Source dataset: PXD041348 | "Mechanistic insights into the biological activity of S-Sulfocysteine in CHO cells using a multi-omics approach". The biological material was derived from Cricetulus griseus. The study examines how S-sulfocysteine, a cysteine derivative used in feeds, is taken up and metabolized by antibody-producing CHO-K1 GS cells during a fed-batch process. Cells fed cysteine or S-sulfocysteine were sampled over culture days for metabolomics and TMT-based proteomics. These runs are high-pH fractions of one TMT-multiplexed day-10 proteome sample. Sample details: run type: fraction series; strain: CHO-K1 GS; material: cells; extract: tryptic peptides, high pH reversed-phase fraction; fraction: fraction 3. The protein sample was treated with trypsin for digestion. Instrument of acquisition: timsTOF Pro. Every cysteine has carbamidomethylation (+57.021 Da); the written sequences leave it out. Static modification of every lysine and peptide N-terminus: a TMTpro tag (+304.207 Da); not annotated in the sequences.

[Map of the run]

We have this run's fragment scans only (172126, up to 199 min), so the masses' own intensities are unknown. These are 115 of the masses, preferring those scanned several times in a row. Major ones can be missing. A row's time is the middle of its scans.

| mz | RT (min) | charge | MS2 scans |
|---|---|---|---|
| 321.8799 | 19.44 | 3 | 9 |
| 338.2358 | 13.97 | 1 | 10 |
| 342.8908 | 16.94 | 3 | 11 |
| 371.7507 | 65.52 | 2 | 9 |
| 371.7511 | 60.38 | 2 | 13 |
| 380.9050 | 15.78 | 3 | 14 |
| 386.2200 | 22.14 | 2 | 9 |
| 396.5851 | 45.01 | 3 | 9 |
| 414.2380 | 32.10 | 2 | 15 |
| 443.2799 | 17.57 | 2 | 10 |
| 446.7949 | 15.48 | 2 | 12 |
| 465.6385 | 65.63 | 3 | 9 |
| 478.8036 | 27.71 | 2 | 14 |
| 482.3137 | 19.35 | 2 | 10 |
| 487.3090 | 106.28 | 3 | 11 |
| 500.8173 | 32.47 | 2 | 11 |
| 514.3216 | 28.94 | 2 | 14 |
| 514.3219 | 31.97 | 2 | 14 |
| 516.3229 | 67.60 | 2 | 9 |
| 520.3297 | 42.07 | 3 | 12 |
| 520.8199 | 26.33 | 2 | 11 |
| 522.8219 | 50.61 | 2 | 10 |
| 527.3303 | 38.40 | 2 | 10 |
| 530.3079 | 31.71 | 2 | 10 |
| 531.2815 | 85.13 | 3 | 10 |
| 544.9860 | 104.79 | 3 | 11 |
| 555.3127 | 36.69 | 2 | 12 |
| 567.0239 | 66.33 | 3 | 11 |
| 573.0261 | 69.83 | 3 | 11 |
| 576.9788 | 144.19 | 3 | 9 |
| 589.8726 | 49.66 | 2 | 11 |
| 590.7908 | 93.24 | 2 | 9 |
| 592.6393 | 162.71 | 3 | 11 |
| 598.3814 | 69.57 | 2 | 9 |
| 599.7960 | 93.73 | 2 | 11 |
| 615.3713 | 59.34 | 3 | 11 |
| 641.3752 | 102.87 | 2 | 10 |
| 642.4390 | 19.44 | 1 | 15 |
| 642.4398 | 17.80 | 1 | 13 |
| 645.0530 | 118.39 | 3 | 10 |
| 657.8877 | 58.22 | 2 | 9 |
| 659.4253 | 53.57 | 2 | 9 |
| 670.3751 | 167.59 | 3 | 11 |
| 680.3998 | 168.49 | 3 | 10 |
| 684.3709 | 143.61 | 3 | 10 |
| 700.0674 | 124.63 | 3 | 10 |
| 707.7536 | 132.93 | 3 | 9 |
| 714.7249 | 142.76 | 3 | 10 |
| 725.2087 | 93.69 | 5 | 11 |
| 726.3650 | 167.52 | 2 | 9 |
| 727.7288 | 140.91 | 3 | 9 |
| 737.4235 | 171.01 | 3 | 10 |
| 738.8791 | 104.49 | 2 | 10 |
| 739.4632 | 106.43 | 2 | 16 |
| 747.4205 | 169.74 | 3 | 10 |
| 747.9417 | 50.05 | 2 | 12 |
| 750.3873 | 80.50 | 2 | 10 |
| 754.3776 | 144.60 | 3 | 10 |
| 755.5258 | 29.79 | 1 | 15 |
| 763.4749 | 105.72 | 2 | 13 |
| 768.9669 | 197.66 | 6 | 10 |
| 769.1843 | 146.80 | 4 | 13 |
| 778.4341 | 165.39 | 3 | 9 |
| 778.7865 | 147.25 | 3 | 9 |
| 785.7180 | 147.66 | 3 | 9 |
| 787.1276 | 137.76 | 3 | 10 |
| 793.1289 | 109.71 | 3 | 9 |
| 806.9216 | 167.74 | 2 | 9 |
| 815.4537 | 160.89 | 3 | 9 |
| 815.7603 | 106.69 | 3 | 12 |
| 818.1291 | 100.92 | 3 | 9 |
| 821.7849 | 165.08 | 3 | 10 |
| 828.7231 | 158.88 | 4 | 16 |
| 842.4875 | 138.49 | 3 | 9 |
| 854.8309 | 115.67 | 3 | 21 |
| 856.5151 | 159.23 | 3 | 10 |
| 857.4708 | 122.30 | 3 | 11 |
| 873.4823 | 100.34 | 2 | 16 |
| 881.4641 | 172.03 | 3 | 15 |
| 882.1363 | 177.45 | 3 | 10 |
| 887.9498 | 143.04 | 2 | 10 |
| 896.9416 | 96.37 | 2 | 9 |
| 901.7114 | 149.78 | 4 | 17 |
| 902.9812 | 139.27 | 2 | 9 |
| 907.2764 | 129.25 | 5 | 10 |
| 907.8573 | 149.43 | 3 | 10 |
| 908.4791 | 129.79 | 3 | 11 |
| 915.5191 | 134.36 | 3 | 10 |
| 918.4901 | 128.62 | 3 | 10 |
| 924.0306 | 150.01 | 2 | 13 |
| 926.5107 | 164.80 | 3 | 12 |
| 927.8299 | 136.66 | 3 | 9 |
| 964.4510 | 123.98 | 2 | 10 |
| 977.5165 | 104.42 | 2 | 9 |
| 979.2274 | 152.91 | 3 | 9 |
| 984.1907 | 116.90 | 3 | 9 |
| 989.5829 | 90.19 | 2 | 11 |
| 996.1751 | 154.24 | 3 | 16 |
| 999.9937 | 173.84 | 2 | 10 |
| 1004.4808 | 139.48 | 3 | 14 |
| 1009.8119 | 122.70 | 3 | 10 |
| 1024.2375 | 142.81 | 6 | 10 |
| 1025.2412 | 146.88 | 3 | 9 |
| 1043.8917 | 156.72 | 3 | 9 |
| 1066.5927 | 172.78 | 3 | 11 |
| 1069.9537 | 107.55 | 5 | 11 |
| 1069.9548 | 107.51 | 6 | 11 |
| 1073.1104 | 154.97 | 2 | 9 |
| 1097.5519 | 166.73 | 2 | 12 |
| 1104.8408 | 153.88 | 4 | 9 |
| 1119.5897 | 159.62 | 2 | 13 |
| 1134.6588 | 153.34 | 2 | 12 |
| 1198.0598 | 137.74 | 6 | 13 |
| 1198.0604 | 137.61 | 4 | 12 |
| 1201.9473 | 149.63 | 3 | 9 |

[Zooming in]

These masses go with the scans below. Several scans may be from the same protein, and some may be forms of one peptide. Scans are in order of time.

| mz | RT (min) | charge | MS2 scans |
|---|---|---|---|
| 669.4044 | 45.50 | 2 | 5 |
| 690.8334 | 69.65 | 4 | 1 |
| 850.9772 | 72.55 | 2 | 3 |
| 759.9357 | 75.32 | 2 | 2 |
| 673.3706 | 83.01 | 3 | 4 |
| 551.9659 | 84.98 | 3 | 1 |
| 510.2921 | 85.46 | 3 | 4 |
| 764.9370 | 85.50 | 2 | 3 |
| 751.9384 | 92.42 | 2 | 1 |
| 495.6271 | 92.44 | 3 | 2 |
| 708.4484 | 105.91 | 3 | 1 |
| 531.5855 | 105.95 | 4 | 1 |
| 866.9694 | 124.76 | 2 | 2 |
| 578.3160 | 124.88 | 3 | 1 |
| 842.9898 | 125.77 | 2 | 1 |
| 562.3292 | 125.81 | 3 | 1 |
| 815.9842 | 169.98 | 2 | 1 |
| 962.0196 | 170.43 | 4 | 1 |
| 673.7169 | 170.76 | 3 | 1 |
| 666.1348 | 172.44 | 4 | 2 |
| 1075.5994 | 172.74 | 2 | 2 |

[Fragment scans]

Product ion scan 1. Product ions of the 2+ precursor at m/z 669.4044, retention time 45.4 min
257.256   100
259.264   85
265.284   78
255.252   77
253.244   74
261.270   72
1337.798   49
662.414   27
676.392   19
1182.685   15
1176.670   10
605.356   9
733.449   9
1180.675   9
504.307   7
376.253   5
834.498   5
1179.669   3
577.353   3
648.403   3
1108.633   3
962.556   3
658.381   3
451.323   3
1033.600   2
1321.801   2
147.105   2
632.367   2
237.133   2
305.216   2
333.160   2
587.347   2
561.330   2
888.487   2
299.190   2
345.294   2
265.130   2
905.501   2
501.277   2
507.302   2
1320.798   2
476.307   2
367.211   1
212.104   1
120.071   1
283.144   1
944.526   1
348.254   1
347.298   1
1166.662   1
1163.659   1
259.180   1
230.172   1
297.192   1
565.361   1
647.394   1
Interpreted peaks:
mz,ion
1337.798,p
662.414,y3
676.392,b4
605.356,b3
733.449,y4
504.307,b2
376.253,b1
834.498,y5
962.556,y6
658.381,b4-H2O
451.323,y1
305.216,cleaved tag
587.347,b3-H2O
348.254,a1
565.361,y2
Best match: AQTAPNK, probability 90%

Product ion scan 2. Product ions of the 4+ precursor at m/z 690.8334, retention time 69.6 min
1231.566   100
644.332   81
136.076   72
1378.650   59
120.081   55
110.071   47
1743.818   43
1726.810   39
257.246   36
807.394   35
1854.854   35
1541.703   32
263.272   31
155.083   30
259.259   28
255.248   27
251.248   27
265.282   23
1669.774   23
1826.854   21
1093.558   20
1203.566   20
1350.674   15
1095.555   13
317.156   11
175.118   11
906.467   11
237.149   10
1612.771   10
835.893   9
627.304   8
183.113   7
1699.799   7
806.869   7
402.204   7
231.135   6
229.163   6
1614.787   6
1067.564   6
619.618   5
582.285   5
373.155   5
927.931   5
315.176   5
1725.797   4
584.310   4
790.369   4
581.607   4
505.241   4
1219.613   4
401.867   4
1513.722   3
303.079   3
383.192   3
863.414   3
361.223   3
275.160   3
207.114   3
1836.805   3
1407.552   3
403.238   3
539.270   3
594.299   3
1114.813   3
Interpreted peaks:
mz,ion
1231.566,b7
644.332,y6
136.076,Imm-Y
1378.650,b8
120.081,Imm-F
110.071,Imm-H
1726.810,b12
807.394,y7
1854.854,b13
1541.703,b9
155.083,internal PG
1669.774,b11
1826.854,y16
175.118,y1
906.467,y8
1612.771,b10
627.304,y6-NH3
806.869,b10^2
927.931,b13^2
790.369,y7-NH3
1219.613,y12
1513.722,a9
383.192,internal PGEV
361.223,y3
1836.805,b13-H2O
Best match: TRENECHFYAGGQVYPGEVSR, probability 99%

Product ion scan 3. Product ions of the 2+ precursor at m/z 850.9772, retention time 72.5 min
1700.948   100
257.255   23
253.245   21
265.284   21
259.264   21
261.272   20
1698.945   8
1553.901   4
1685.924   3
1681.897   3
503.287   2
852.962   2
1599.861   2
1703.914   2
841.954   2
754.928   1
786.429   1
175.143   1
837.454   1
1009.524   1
Interpreted peaks:
mz,ion
1700.948,p
1553.901,b9
Best match: GAMSTQQIKE, probability 60%

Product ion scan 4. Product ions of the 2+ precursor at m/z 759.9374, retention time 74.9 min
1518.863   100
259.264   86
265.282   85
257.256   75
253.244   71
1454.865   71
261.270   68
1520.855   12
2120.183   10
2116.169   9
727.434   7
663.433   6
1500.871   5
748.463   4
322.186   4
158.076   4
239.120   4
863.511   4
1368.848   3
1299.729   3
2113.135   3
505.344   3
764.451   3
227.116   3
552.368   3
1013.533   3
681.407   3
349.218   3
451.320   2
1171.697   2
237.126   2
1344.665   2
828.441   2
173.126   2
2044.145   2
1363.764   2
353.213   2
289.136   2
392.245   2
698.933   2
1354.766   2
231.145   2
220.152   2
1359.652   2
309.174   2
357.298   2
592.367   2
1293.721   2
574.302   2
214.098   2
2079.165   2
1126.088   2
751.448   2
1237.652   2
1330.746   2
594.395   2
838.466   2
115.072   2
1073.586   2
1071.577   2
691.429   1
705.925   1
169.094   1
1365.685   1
Interpreted peaks:
mz,ion
1518.863,p
663.433,a4
863.511,y5-CH4SO
764.451,y4-CH4SO
552.368,y2
681.407,y3
451.320,y1
828.441,y4
392.245,b1
592.367,b3
838.466,b5
691.429,b4
Best match: SLSVM(ox)ETK, probability 90%

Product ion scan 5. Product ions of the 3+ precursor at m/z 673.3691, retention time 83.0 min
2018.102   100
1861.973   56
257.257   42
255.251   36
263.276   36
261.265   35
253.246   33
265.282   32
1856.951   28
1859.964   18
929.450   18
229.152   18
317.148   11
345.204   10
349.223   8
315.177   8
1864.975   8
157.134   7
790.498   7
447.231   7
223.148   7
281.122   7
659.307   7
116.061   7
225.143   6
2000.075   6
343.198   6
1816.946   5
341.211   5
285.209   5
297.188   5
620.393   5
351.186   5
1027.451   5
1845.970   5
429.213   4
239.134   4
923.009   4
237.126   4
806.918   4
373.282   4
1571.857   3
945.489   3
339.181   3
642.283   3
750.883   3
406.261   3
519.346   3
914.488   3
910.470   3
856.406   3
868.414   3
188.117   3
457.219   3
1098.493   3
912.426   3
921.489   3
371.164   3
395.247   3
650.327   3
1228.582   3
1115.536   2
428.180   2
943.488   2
Interpreted peaks:
mz,ion
2018.102,p
929.450,y9
315.177,y3-H2O
790.498,b5
447.231,y4
659.307,y6
620.393,b3
1027.451,y10-NH3
429.213,y4-H2O
806.918,y16^2
1571.857,b13
642.283,y6-NH3
406.261,b1
519.346,b2
1098.493,y11-NH3
912.426,y9-NH3
650.327,y13^2
1228.582,y12
1115.536,y11
Best match: TITVALADGGRPDNTGR, probability 90%

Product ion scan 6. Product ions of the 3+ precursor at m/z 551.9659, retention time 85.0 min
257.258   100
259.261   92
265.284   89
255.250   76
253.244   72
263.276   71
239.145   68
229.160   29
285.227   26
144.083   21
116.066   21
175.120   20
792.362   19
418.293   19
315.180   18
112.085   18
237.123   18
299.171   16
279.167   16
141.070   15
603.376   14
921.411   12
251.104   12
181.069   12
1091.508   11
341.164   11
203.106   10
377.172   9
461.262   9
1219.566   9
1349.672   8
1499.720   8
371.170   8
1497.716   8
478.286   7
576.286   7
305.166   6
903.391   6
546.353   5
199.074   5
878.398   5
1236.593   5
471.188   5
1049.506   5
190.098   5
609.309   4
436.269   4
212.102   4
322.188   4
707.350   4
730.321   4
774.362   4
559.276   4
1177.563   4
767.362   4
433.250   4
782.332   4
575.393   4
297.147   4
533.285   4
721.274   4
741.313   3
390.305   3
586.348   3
Interpreted peaks:
mz,ion
175.120,y1
792.362,y6-NH3
418.293,b1
112.085,Imm-R-NH3
603.376,b3
921.411,y7-NH3
1091.508,y9-NH3
461.262,y3-NH3
1219.566,y10-NH3
478.286,y3
576.286,y4-NH3
305.166,y2-NH3
546.353,b2
1236.593,y10
322.188,y2
575.393,a3
390.305,a1
586.348,b3-NH3
Best match: LQGLESEDRFR, probability 90%

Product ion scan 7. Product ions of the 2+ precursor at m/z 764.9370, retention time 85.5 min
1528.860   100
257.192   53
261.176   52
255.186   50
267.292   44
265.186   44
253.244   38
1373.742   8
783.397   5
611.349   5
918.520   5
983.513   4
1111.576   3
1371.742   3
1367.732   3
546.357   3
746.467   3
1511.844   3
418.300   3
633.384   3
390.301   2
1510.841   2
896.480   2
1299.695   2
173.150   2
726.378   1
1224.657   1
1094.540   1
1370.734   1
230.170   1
Interpreted peaks:
mz,ion
1528.860,p
783.397,y4
611.349,y2
918.520,b6
983.513,y6
1111.576,y7
546.357,b2
746.467,b4
418.300,b1
633.384,b3
390.301,a1
896.480,y5
726.378,y3
1094.540,y7-NH3
Best match: IQSLGDCK, probability 90%

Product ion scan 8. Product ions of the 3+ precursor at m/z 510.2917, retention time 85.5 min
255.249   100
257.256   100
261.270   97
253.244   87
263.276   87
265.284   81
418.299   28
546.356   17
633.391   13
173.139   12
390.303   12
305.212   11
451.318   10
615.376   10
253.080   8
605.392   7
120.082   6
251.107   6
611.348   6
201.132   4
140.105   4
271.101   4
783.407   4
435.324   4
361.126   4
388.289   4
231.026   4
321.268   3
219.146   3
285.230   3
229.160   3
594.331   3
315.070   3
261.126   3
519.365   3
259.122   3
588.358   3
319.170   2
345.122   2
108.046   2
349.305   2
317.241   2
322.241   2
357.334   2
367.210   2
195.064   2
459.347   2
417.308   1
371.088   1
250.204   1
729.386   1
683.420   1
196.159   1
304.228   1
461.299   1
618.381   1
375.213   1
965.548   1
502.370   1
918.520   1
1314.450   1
Same neutral mass as scan 7, at another charge and at about the same time. Recurring here: scan 7's b1, b2, b3, b6, y2 and y4.
Interpreted peaks:
mz,ion
418.299,b1
546.356,b2
633.391,b3
390.303,a1
305.212,cleaved tag
451.318,y1
615.376,b3-H2O
605.392,a3
611.348,y2
783.407,y4
594.331,y2-NH3
918.520,b6
Best match: IQSLGDCK, probability 90%

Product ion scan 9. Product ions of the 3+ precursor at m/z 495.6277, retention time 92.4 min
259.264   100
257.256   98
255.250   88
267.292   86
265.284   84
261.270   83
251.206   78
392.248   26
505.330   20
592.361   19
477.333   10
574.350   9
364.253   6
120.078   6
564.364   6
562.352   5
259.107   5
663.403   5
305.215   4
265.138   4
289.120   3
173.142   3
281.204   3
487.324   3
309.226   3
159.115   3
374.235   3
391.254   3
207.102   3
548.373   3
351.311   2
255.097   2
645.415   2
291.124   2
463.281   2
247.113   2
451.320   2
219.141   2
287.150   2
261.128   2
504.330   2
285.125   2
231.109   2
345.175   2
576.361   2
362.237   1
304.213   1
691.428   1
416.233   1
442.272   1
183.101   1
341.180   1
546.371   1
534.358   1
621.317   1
Interpreted peaks:
mz,ion
392.248,b1
505.330,b2
592.361,b3
477.333,a2
574.350,b3-H2O
364.253,a1
564.364,a3
663.403,y3
305.215,cleaved tag
487.324,b2-H2O
451.320,y1
691.428,b4
534.358,y2
Best match: SLSVMET(-h2o)K, probability 30%; SLSVME(-h2o)TK, probability 10%

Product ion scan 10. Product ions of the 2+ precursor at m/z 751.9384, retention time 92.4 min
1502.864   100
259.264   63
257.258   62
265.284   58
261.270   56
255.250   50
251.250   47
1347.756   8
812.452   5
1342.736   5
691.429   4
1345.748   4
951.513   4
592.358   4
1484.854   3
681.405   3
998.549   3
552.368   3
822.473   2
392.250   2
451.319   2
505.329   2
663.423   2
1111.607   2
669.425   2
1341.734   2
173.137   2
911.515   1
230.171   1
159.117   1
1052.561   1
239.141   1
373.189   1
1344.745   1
Against scan 4, this peptide measures about 16.00 Da lighter. Shared peaks include scan 4's b1, b3, b4, y1, y2 and y3. Shifted by that mass: scan 4's b5 to 822.473, y4 to 812.452.
Interpreted peaks:
mz,ion
1502.864,p
812.452,y4
691.429,b4
951.513,b6
592.358,b3
681.405,y3
998.549,y6
552.368,y2
822.473,b5
392.250,b1
451.319,y1
505.329,b2
911.515,y5
1052.561,b7
Best match: SLSVMETK, probability 90%

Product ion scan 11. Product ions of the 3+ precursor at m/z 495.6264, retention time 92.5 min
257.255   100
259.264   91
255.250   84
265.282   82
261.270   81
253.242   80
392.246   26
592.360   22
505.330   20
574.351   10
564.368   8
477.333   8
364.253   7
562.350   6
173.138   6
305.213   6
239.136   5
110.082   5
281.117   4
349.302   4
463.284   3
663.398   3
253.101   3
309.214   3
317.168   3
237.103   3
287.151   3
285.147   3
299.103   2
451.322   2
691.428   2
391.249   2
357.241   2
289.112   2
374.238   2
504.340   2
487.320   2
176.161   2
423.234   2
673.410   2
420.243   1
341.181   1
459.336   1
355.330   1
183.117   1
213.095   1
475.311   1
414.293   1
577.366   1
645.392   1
Compared with scan 10, the neutral mass is about 18.00 Da lighter. Recurring here: that scan's b1, b2, b3, b4 and y1. Moved by the same mass: scan 10's y3 to 663.398.
Interpreted peaks:
mz,ion
392.246,b1
592.360,b3
505.330,b2
574.351,b3-H2O
564.368,a3
477.333,a2
364.253,a1
305.213,cleaved tag
663.398,y3
451.322,y1
691.428,b4
487.320,b2-H2O
645.392,y3-H2O
Best match: SLSVMET(-h2o)K, probability 65%; SLSVME(-h2o)TK, probability 25%

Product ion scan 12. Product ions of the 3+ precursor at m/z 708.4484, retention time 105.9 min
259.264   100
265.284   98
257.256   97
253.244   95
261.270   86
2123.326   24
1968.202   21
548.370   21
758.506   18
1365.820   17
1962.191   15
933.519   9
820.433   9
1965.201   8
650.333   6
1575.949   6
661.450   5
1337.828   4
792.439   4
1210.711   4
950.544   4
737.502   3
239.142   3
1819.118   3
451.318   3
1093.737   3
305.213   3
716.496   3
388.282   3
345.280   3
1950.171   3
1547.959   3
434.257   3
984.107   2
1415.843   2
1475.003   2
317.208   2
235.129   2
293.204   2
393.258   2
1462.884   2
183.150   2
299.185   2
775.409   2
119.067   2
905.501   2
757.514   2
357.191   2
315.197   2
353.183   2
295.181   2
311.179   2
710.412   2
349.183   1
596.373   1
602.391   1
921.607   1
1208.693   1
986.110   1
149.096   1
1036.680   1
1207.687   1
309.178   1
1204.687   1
Interpreted peaks:
mz,ion
2123.326,p
548.370,y2
758.506,y4
1365.820,b7
933.519,b6
820.433,b5
650.333,b3
1575.949,b9
661.450,y3
1337.828,a7
792.439,a5
737.502,y8^2
451.318,y1
305.213,cleaved tag
1547.959,a9
434.257,b1
Best match: ETDGLLKPLPK, probability 90%

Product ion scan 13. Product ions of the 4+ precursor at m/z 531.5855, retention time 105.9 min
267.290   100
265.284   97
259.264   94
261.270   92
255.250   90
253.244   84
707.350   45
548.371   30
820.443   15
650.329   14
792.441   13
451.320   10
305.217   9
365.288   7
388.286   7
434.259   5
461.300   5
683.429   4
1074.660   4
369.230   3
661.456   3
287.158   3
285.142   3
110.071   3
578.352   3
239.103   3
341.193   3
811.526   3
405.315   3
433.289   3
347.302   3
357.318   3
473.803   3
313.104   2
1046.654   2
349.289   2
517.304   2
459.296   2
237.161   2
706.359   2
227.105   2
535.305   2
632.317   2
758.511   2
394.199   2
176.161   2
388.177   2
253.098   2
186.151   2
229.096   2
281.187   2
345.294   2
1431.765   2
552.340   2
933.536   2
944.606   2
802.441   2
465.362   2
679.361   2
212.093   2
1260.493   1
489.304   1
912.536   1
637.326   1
The same neutral mass as scan 12, at another charge and at about the same time. Shared peaks include scan 12's b1, b3, b5, b6, y1, y2, y3 and y4.
Interpreted peaks:
mz,ion
707.350,b4
548.371,y2
820.443,b5
650.329,b3
792.441,a5
451.320,y1
305.217,cleaved tag
434.259,b1
661.456,y3
517.304,b2-H2O
535.305,b2
632.317,b3-H2O
758.511,y4
933.536,b6
802.441,b5-H2O
679.361,a4
Best match: ETDGLLKPLPK, probability 99%

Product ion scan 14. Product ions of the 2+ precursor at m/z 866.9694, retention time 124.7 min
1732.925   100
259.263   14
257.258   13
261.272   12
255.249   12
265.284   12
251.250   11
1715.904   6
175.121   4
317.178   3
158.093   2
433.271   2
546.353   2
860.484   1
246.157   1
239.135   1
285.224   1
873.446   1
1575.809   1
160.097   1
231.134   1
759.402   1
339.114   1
Interpreted peaks:
mz,ion
1732.925,p
175.121,y1
158.093,y1-NH3
433.271,b1
546.353,b2
860.484,b4
246.157,y2
873.446,y8
759.402,y7
Best match: QIWQNLGLDDAR, probability 90%

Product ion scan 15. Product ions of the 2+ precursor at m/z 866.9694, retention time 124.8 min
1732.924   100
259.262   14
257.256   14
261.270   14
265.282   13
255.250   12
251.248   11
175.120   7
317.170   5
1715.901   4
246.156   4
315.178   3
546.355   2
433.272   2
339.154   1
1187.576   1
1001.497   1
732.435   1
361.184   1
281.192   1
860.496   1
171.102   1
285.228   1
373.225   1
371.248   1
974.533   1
The same precursor as scan 14 and at about the same time. The peaks in common include that scan's b1, b2, b4, y1 and y2.
Interpreted peaks:
mz,ion
1732.924,p
175.120,y1
246.156,y2
546.355,b2
433.272,b1
1187.576,y10
1001.497,y9
732.435,b3
361.184,y3
860.496,b4
974.533,b5
Best match: QIWQNLGLDDAR, probability 90%

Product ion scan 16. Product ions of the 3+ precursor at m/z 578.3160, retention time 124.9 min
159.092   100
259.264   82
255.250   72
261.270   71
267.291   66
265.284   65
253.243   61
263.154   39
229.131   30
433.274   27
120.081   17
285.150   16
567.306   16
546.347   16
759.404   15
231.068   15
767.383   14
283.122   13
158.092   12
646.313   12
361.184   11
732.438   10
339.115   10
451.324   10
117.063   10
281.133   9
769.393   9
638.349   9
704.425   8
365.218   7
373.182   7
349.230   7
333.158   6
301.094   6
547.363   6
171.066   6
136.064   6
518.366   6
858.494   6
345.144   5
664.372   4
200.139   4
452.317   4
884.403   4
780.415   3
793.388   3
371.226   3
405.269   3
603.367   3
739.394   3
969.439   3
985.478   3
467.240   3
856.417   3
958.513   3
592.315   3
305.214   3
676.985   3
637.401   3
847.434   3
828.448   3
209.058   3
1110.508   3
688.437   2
The same neutral mass as scan 15, at another charge and at about the same time. Shared peaks include scan 15's b1, b3 and y3.
Interpreted peaks:
mz,ion
159.092,Imm-W
229.131,y2-NH3
433.274,b1
759.404,y7
158.092,y1-NH3
646.313,y6
361.184,y3
732.438,b3
518.366,a2
856.417,y8-NH3
305.214,cleaved tag
Best match: QIWQNLGLDDAR, probability 99%

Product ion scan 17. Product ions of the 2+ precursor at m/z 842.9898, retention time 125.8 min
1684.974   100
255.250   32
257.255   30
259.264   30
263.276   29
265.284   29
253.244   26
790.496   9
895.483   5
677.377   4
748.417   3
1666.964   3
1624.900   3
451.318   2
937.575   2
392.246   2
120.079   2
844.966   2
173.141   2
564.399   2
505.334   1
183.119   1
Interpreted peaks:
mz,ion
1684.974,p
790.496,y4
895.483,b6
677.377,b4
748.417,b5
451.318,y1
937.575,y5
392.246,b1
120.079,Imm-F
564.399,y2
505.334,b2
Best match: SLGDAFPELK, probability 90%

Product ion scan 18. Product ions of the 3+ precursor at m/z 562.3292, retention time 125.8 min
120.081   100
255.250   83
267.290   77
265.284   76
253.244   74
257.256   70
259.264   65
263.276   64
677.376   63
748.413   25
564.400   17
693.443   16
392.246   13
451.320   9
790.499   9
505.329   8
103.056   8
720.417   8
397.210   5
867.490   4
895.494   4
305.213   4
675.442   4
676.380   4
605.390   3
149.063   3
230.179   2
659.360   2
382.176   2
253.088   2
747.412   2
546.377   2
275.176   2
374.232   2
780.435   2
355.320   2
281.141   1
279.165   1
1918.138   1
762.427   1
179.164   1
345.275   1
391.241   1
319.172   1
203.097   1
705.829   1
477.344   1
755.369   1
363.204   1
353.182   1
Same neutral mass as scan 17, in a different charge state and at about the same time. The peaks in common include scan 17's b1, b2, b4, b5, b6, y1, y2 and y4.
Interpreted peaks:
mz,ion
120.081,Imm-F
677.376,b4
748.413,b5
564.400,y2
693.443,y3
392.246,b1
451.320,y1
790.499,y4
505.329,b2
720.417,a5
867.490,a6
895.494,b6
305.213,cleaved tag
675.442,y3-H2O
659.360,b4-H2O
Best match: SLGDAFPELK, probability 99%

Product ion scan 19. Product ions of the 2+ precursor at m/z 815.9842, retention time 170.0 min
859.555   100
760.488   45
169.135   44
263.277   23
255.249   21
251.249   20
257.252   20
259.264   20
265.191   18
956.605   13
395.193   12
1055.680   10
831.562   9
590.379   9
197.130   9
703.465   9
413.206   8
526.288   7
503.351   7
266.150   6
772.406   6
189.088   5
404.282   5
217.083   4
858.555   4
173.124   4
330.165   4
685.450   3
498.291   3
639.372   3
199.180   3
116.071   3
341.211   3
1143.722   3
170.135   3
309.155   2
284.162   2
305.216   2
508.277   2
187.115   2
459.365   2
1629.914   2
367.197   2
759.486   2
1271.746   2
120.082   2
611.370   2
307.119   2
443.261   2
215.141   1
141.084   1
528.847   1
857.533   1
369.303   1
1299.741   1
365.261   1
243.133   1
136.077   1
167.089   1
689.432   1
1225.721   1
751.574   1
Interpreted peaks:
mz,ion
859.555,b6
760.488,b5
169.135,internal VP-CO
956.605,b7
1055.680,b8
831.562,a6
590.379,b3
197.130,internal VP
703.465,b4
526.288,internal PVSEL
503.351,b2
266.150,internal PVS-H2O
772.406,y7
189.088,internal SE-CO
404.282,b1
217.083,internal SE
330.165,internal SEL
685.450,b4-H2O
639.372,internal PVSELL
284.162,internal PVS
305.216,cleaved tag
1271.746,b10
243.133,internal EL
Best match: VVSIGVPVSELLD, probability 99%

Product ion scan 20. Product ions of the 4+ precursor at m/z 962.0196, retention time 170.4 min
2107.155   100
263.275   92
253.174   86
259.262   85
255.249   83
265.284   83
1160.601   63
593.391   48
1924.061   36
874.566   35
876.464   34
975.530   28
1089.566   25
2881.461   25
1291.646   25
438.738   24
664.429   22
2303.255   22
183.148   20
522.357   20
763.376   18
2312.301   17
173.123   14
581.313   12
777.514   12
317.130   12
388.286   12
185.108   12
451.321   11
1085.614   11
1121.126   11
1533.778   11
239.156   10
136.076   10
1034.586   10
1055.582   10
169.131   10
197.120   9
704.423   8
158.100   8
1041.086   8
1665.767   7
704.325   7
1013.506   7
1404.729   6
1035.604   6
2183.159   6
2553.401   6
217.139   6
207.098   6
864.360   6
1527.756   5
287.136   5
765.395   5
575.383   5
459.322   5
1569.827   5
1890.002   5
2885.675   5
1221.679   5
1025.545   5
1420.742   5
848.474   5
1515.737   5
Interpreted peaks:
mz,ion
1160.601,b8
593.391,y3
874.566,y6
876.464,b5
975.530,b6
1089.566,b7
1291.646,b9
664.429,y4
522.357,y2
763.376,b4
2312.301,y16
777.514,y5
451.321,y1
1085.614,y14^2
1121.126,y15^2
1533.778,b11
136.076,Imm-Y
1034.586,y7
704.423,internal EAAK
704.325,internal PVYTQD
1404.729,b10
575.383,y3-H2O
Best match: EAEEIVNAMIEAAKPVYTQDCPLAAAK, probability 99%

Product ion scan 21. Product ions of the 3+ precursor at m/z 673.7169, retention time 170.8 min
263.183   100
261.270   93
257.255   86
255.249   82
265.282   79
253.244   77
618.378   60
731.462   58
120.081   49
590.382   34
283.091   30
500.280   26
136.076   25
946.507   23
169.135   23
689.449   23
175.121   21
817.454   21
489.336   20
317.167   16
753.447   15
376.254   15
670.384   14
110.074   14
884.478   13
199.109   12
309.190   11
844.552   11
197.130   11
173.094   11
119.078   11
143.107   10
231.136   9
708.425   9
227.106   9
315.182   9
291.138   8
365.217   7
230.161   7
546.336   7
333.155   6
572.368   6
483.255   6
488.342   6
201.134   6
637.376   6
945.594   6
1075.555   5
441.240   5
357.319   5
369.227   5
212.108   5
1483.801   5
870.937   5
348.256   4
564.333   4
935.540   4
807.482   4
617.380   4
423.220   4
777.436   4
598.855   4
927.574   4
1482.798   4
Interpreted peaks:
mz,ion
618.378,b3
731.462,b4
120.081,Imm-F
590.382,a3
500.280,y4
946.507,y8
175.121,y1
817.454,y7
489.336,b2
376.254,b1
670.384,y6
844.552,b5
483.255,y4-NH3
945.594,b6
348.256,a1
927.574,b6-H2O
Best match: ALELLTQEFGIPVER, probability 99%

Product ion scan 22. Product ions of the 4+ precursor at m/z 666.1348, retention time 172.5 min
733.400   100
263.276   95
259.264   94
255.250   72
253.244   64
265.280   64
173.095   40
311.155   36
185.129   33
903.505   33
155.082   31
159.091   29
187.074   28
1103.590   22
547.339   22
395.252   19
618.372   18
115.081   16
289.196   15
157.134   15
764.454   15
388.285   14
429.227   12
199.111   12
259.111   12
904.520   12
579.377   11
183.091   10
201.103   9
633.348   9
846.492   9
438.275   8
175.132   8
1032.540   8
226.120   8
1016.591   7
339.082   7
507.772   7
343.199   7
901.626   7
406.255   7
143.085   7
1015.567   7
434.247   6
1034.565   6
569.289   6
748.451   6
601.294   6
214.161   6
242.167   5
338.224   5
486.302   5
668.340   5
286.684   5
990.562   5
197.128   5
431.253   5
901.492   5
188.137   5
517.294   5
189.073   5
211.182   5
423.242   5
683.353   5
Interpreted peaks:
mz,ion
733.400,b4
903.505,b6
159.091,Imm-W
1103.590,b8
547.339,b2
618.372,b3
579.377,y2
846.492,b5
1032.540,b7
406.255,a1
434.247,b1
990.562,y5
Best match: EIADLGEALATAVIPQWQK, probability 99%

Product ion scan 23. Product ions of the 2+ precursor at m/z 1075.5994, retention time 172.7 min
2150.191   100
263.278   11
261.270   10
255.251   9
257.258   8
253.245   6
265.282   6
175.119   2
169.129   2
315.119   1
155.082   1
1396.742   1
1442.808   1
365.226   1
Interpreted peaks:
mz,ion
2150.191,p
175.119,y1
Best match: MALELLTQEFGIPVER, probability 60%

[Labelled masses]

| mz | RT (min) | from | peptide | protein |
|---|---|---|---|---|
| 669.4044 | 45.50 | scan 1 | AQTAPNK | Aars1 |
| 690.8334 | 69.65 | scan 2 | TRENECHFYAGGQVYPGEVSR | Prdx4 |
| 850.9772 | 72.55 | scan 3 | GAMSTQQIKE (uncertain) | Aars1, if the peptide is right |
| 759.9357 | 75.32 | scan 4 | SLSVM(ox)ETK | Aars1 |
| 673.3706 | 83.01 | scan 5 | TITVALADGGRPDNTGR | Aars1 |
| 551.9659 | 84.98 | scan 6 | LQGLESEDRFR | Prdx4 |
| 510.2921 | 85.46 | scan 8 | IQSLGDCK | Aars1 |
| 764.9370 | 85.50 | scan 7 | IQSLGDCK | Aars1 |
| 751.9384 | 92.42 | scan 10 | SLSVMETK | Aars1 |
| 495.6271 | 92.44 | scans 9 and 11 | SLSVMET(-h2o)K (site uncertain) | Aars1 |
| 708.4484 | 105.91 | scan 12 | ETDGLLKPLPK | Aars1 |
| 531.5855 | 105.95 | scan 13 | ETDGLLKPLPK | Aars1 |
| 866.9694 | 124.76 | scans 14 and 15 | QIWQNLGLDDAR | Aars1 |
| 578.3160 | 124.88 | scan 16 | QIWQNLGLDDAR | Aars1 |
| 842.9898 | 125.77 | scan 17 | SLGDAFPELK | Aars1 |
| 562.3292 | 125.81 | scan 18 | SLGDAFPELK | Aars1 |
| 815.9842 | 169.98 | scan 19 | VVSIGVPVSELLD | Aars1 |
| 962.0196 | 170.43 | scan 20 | EAEEIVNAMIEAAKPVYTQDCPLAAAK | Aars1 |
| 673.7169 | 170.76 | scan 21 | ALELLTQEFGIPVER | Aars1 |
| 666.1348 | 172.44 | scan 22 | EIADLGEALATAVIPQWQK | Aars1 |
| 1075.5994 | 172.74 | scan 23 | MALELLTQEFGIPVER (uncertain) | Aars1, if the peptide is right |

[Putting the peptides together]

- Scans 1, 4, 5, 7, 8, 10, 11, 12, 13, 14, 15, 16, 17, 18, 19, 20, 21 and 22: 11 peptides of Alanine--tRNA ligase (Aars1, G3IG23). These scans cover residues 118-132, 154-165, 225-235, 304-320, 356-365, 397-404, 651-677, 696-708, 773-780, 783-789 and 794-812 of its 968 residues. Scans 3, 9 and 23 may belong here too.
- Scans 2 and 6: 2 peptides of thioredoxin-dependent peroxiredoxin (Prdx4, A0A9J7GJH0). These scans cover residues 38-69 of its 299 residues.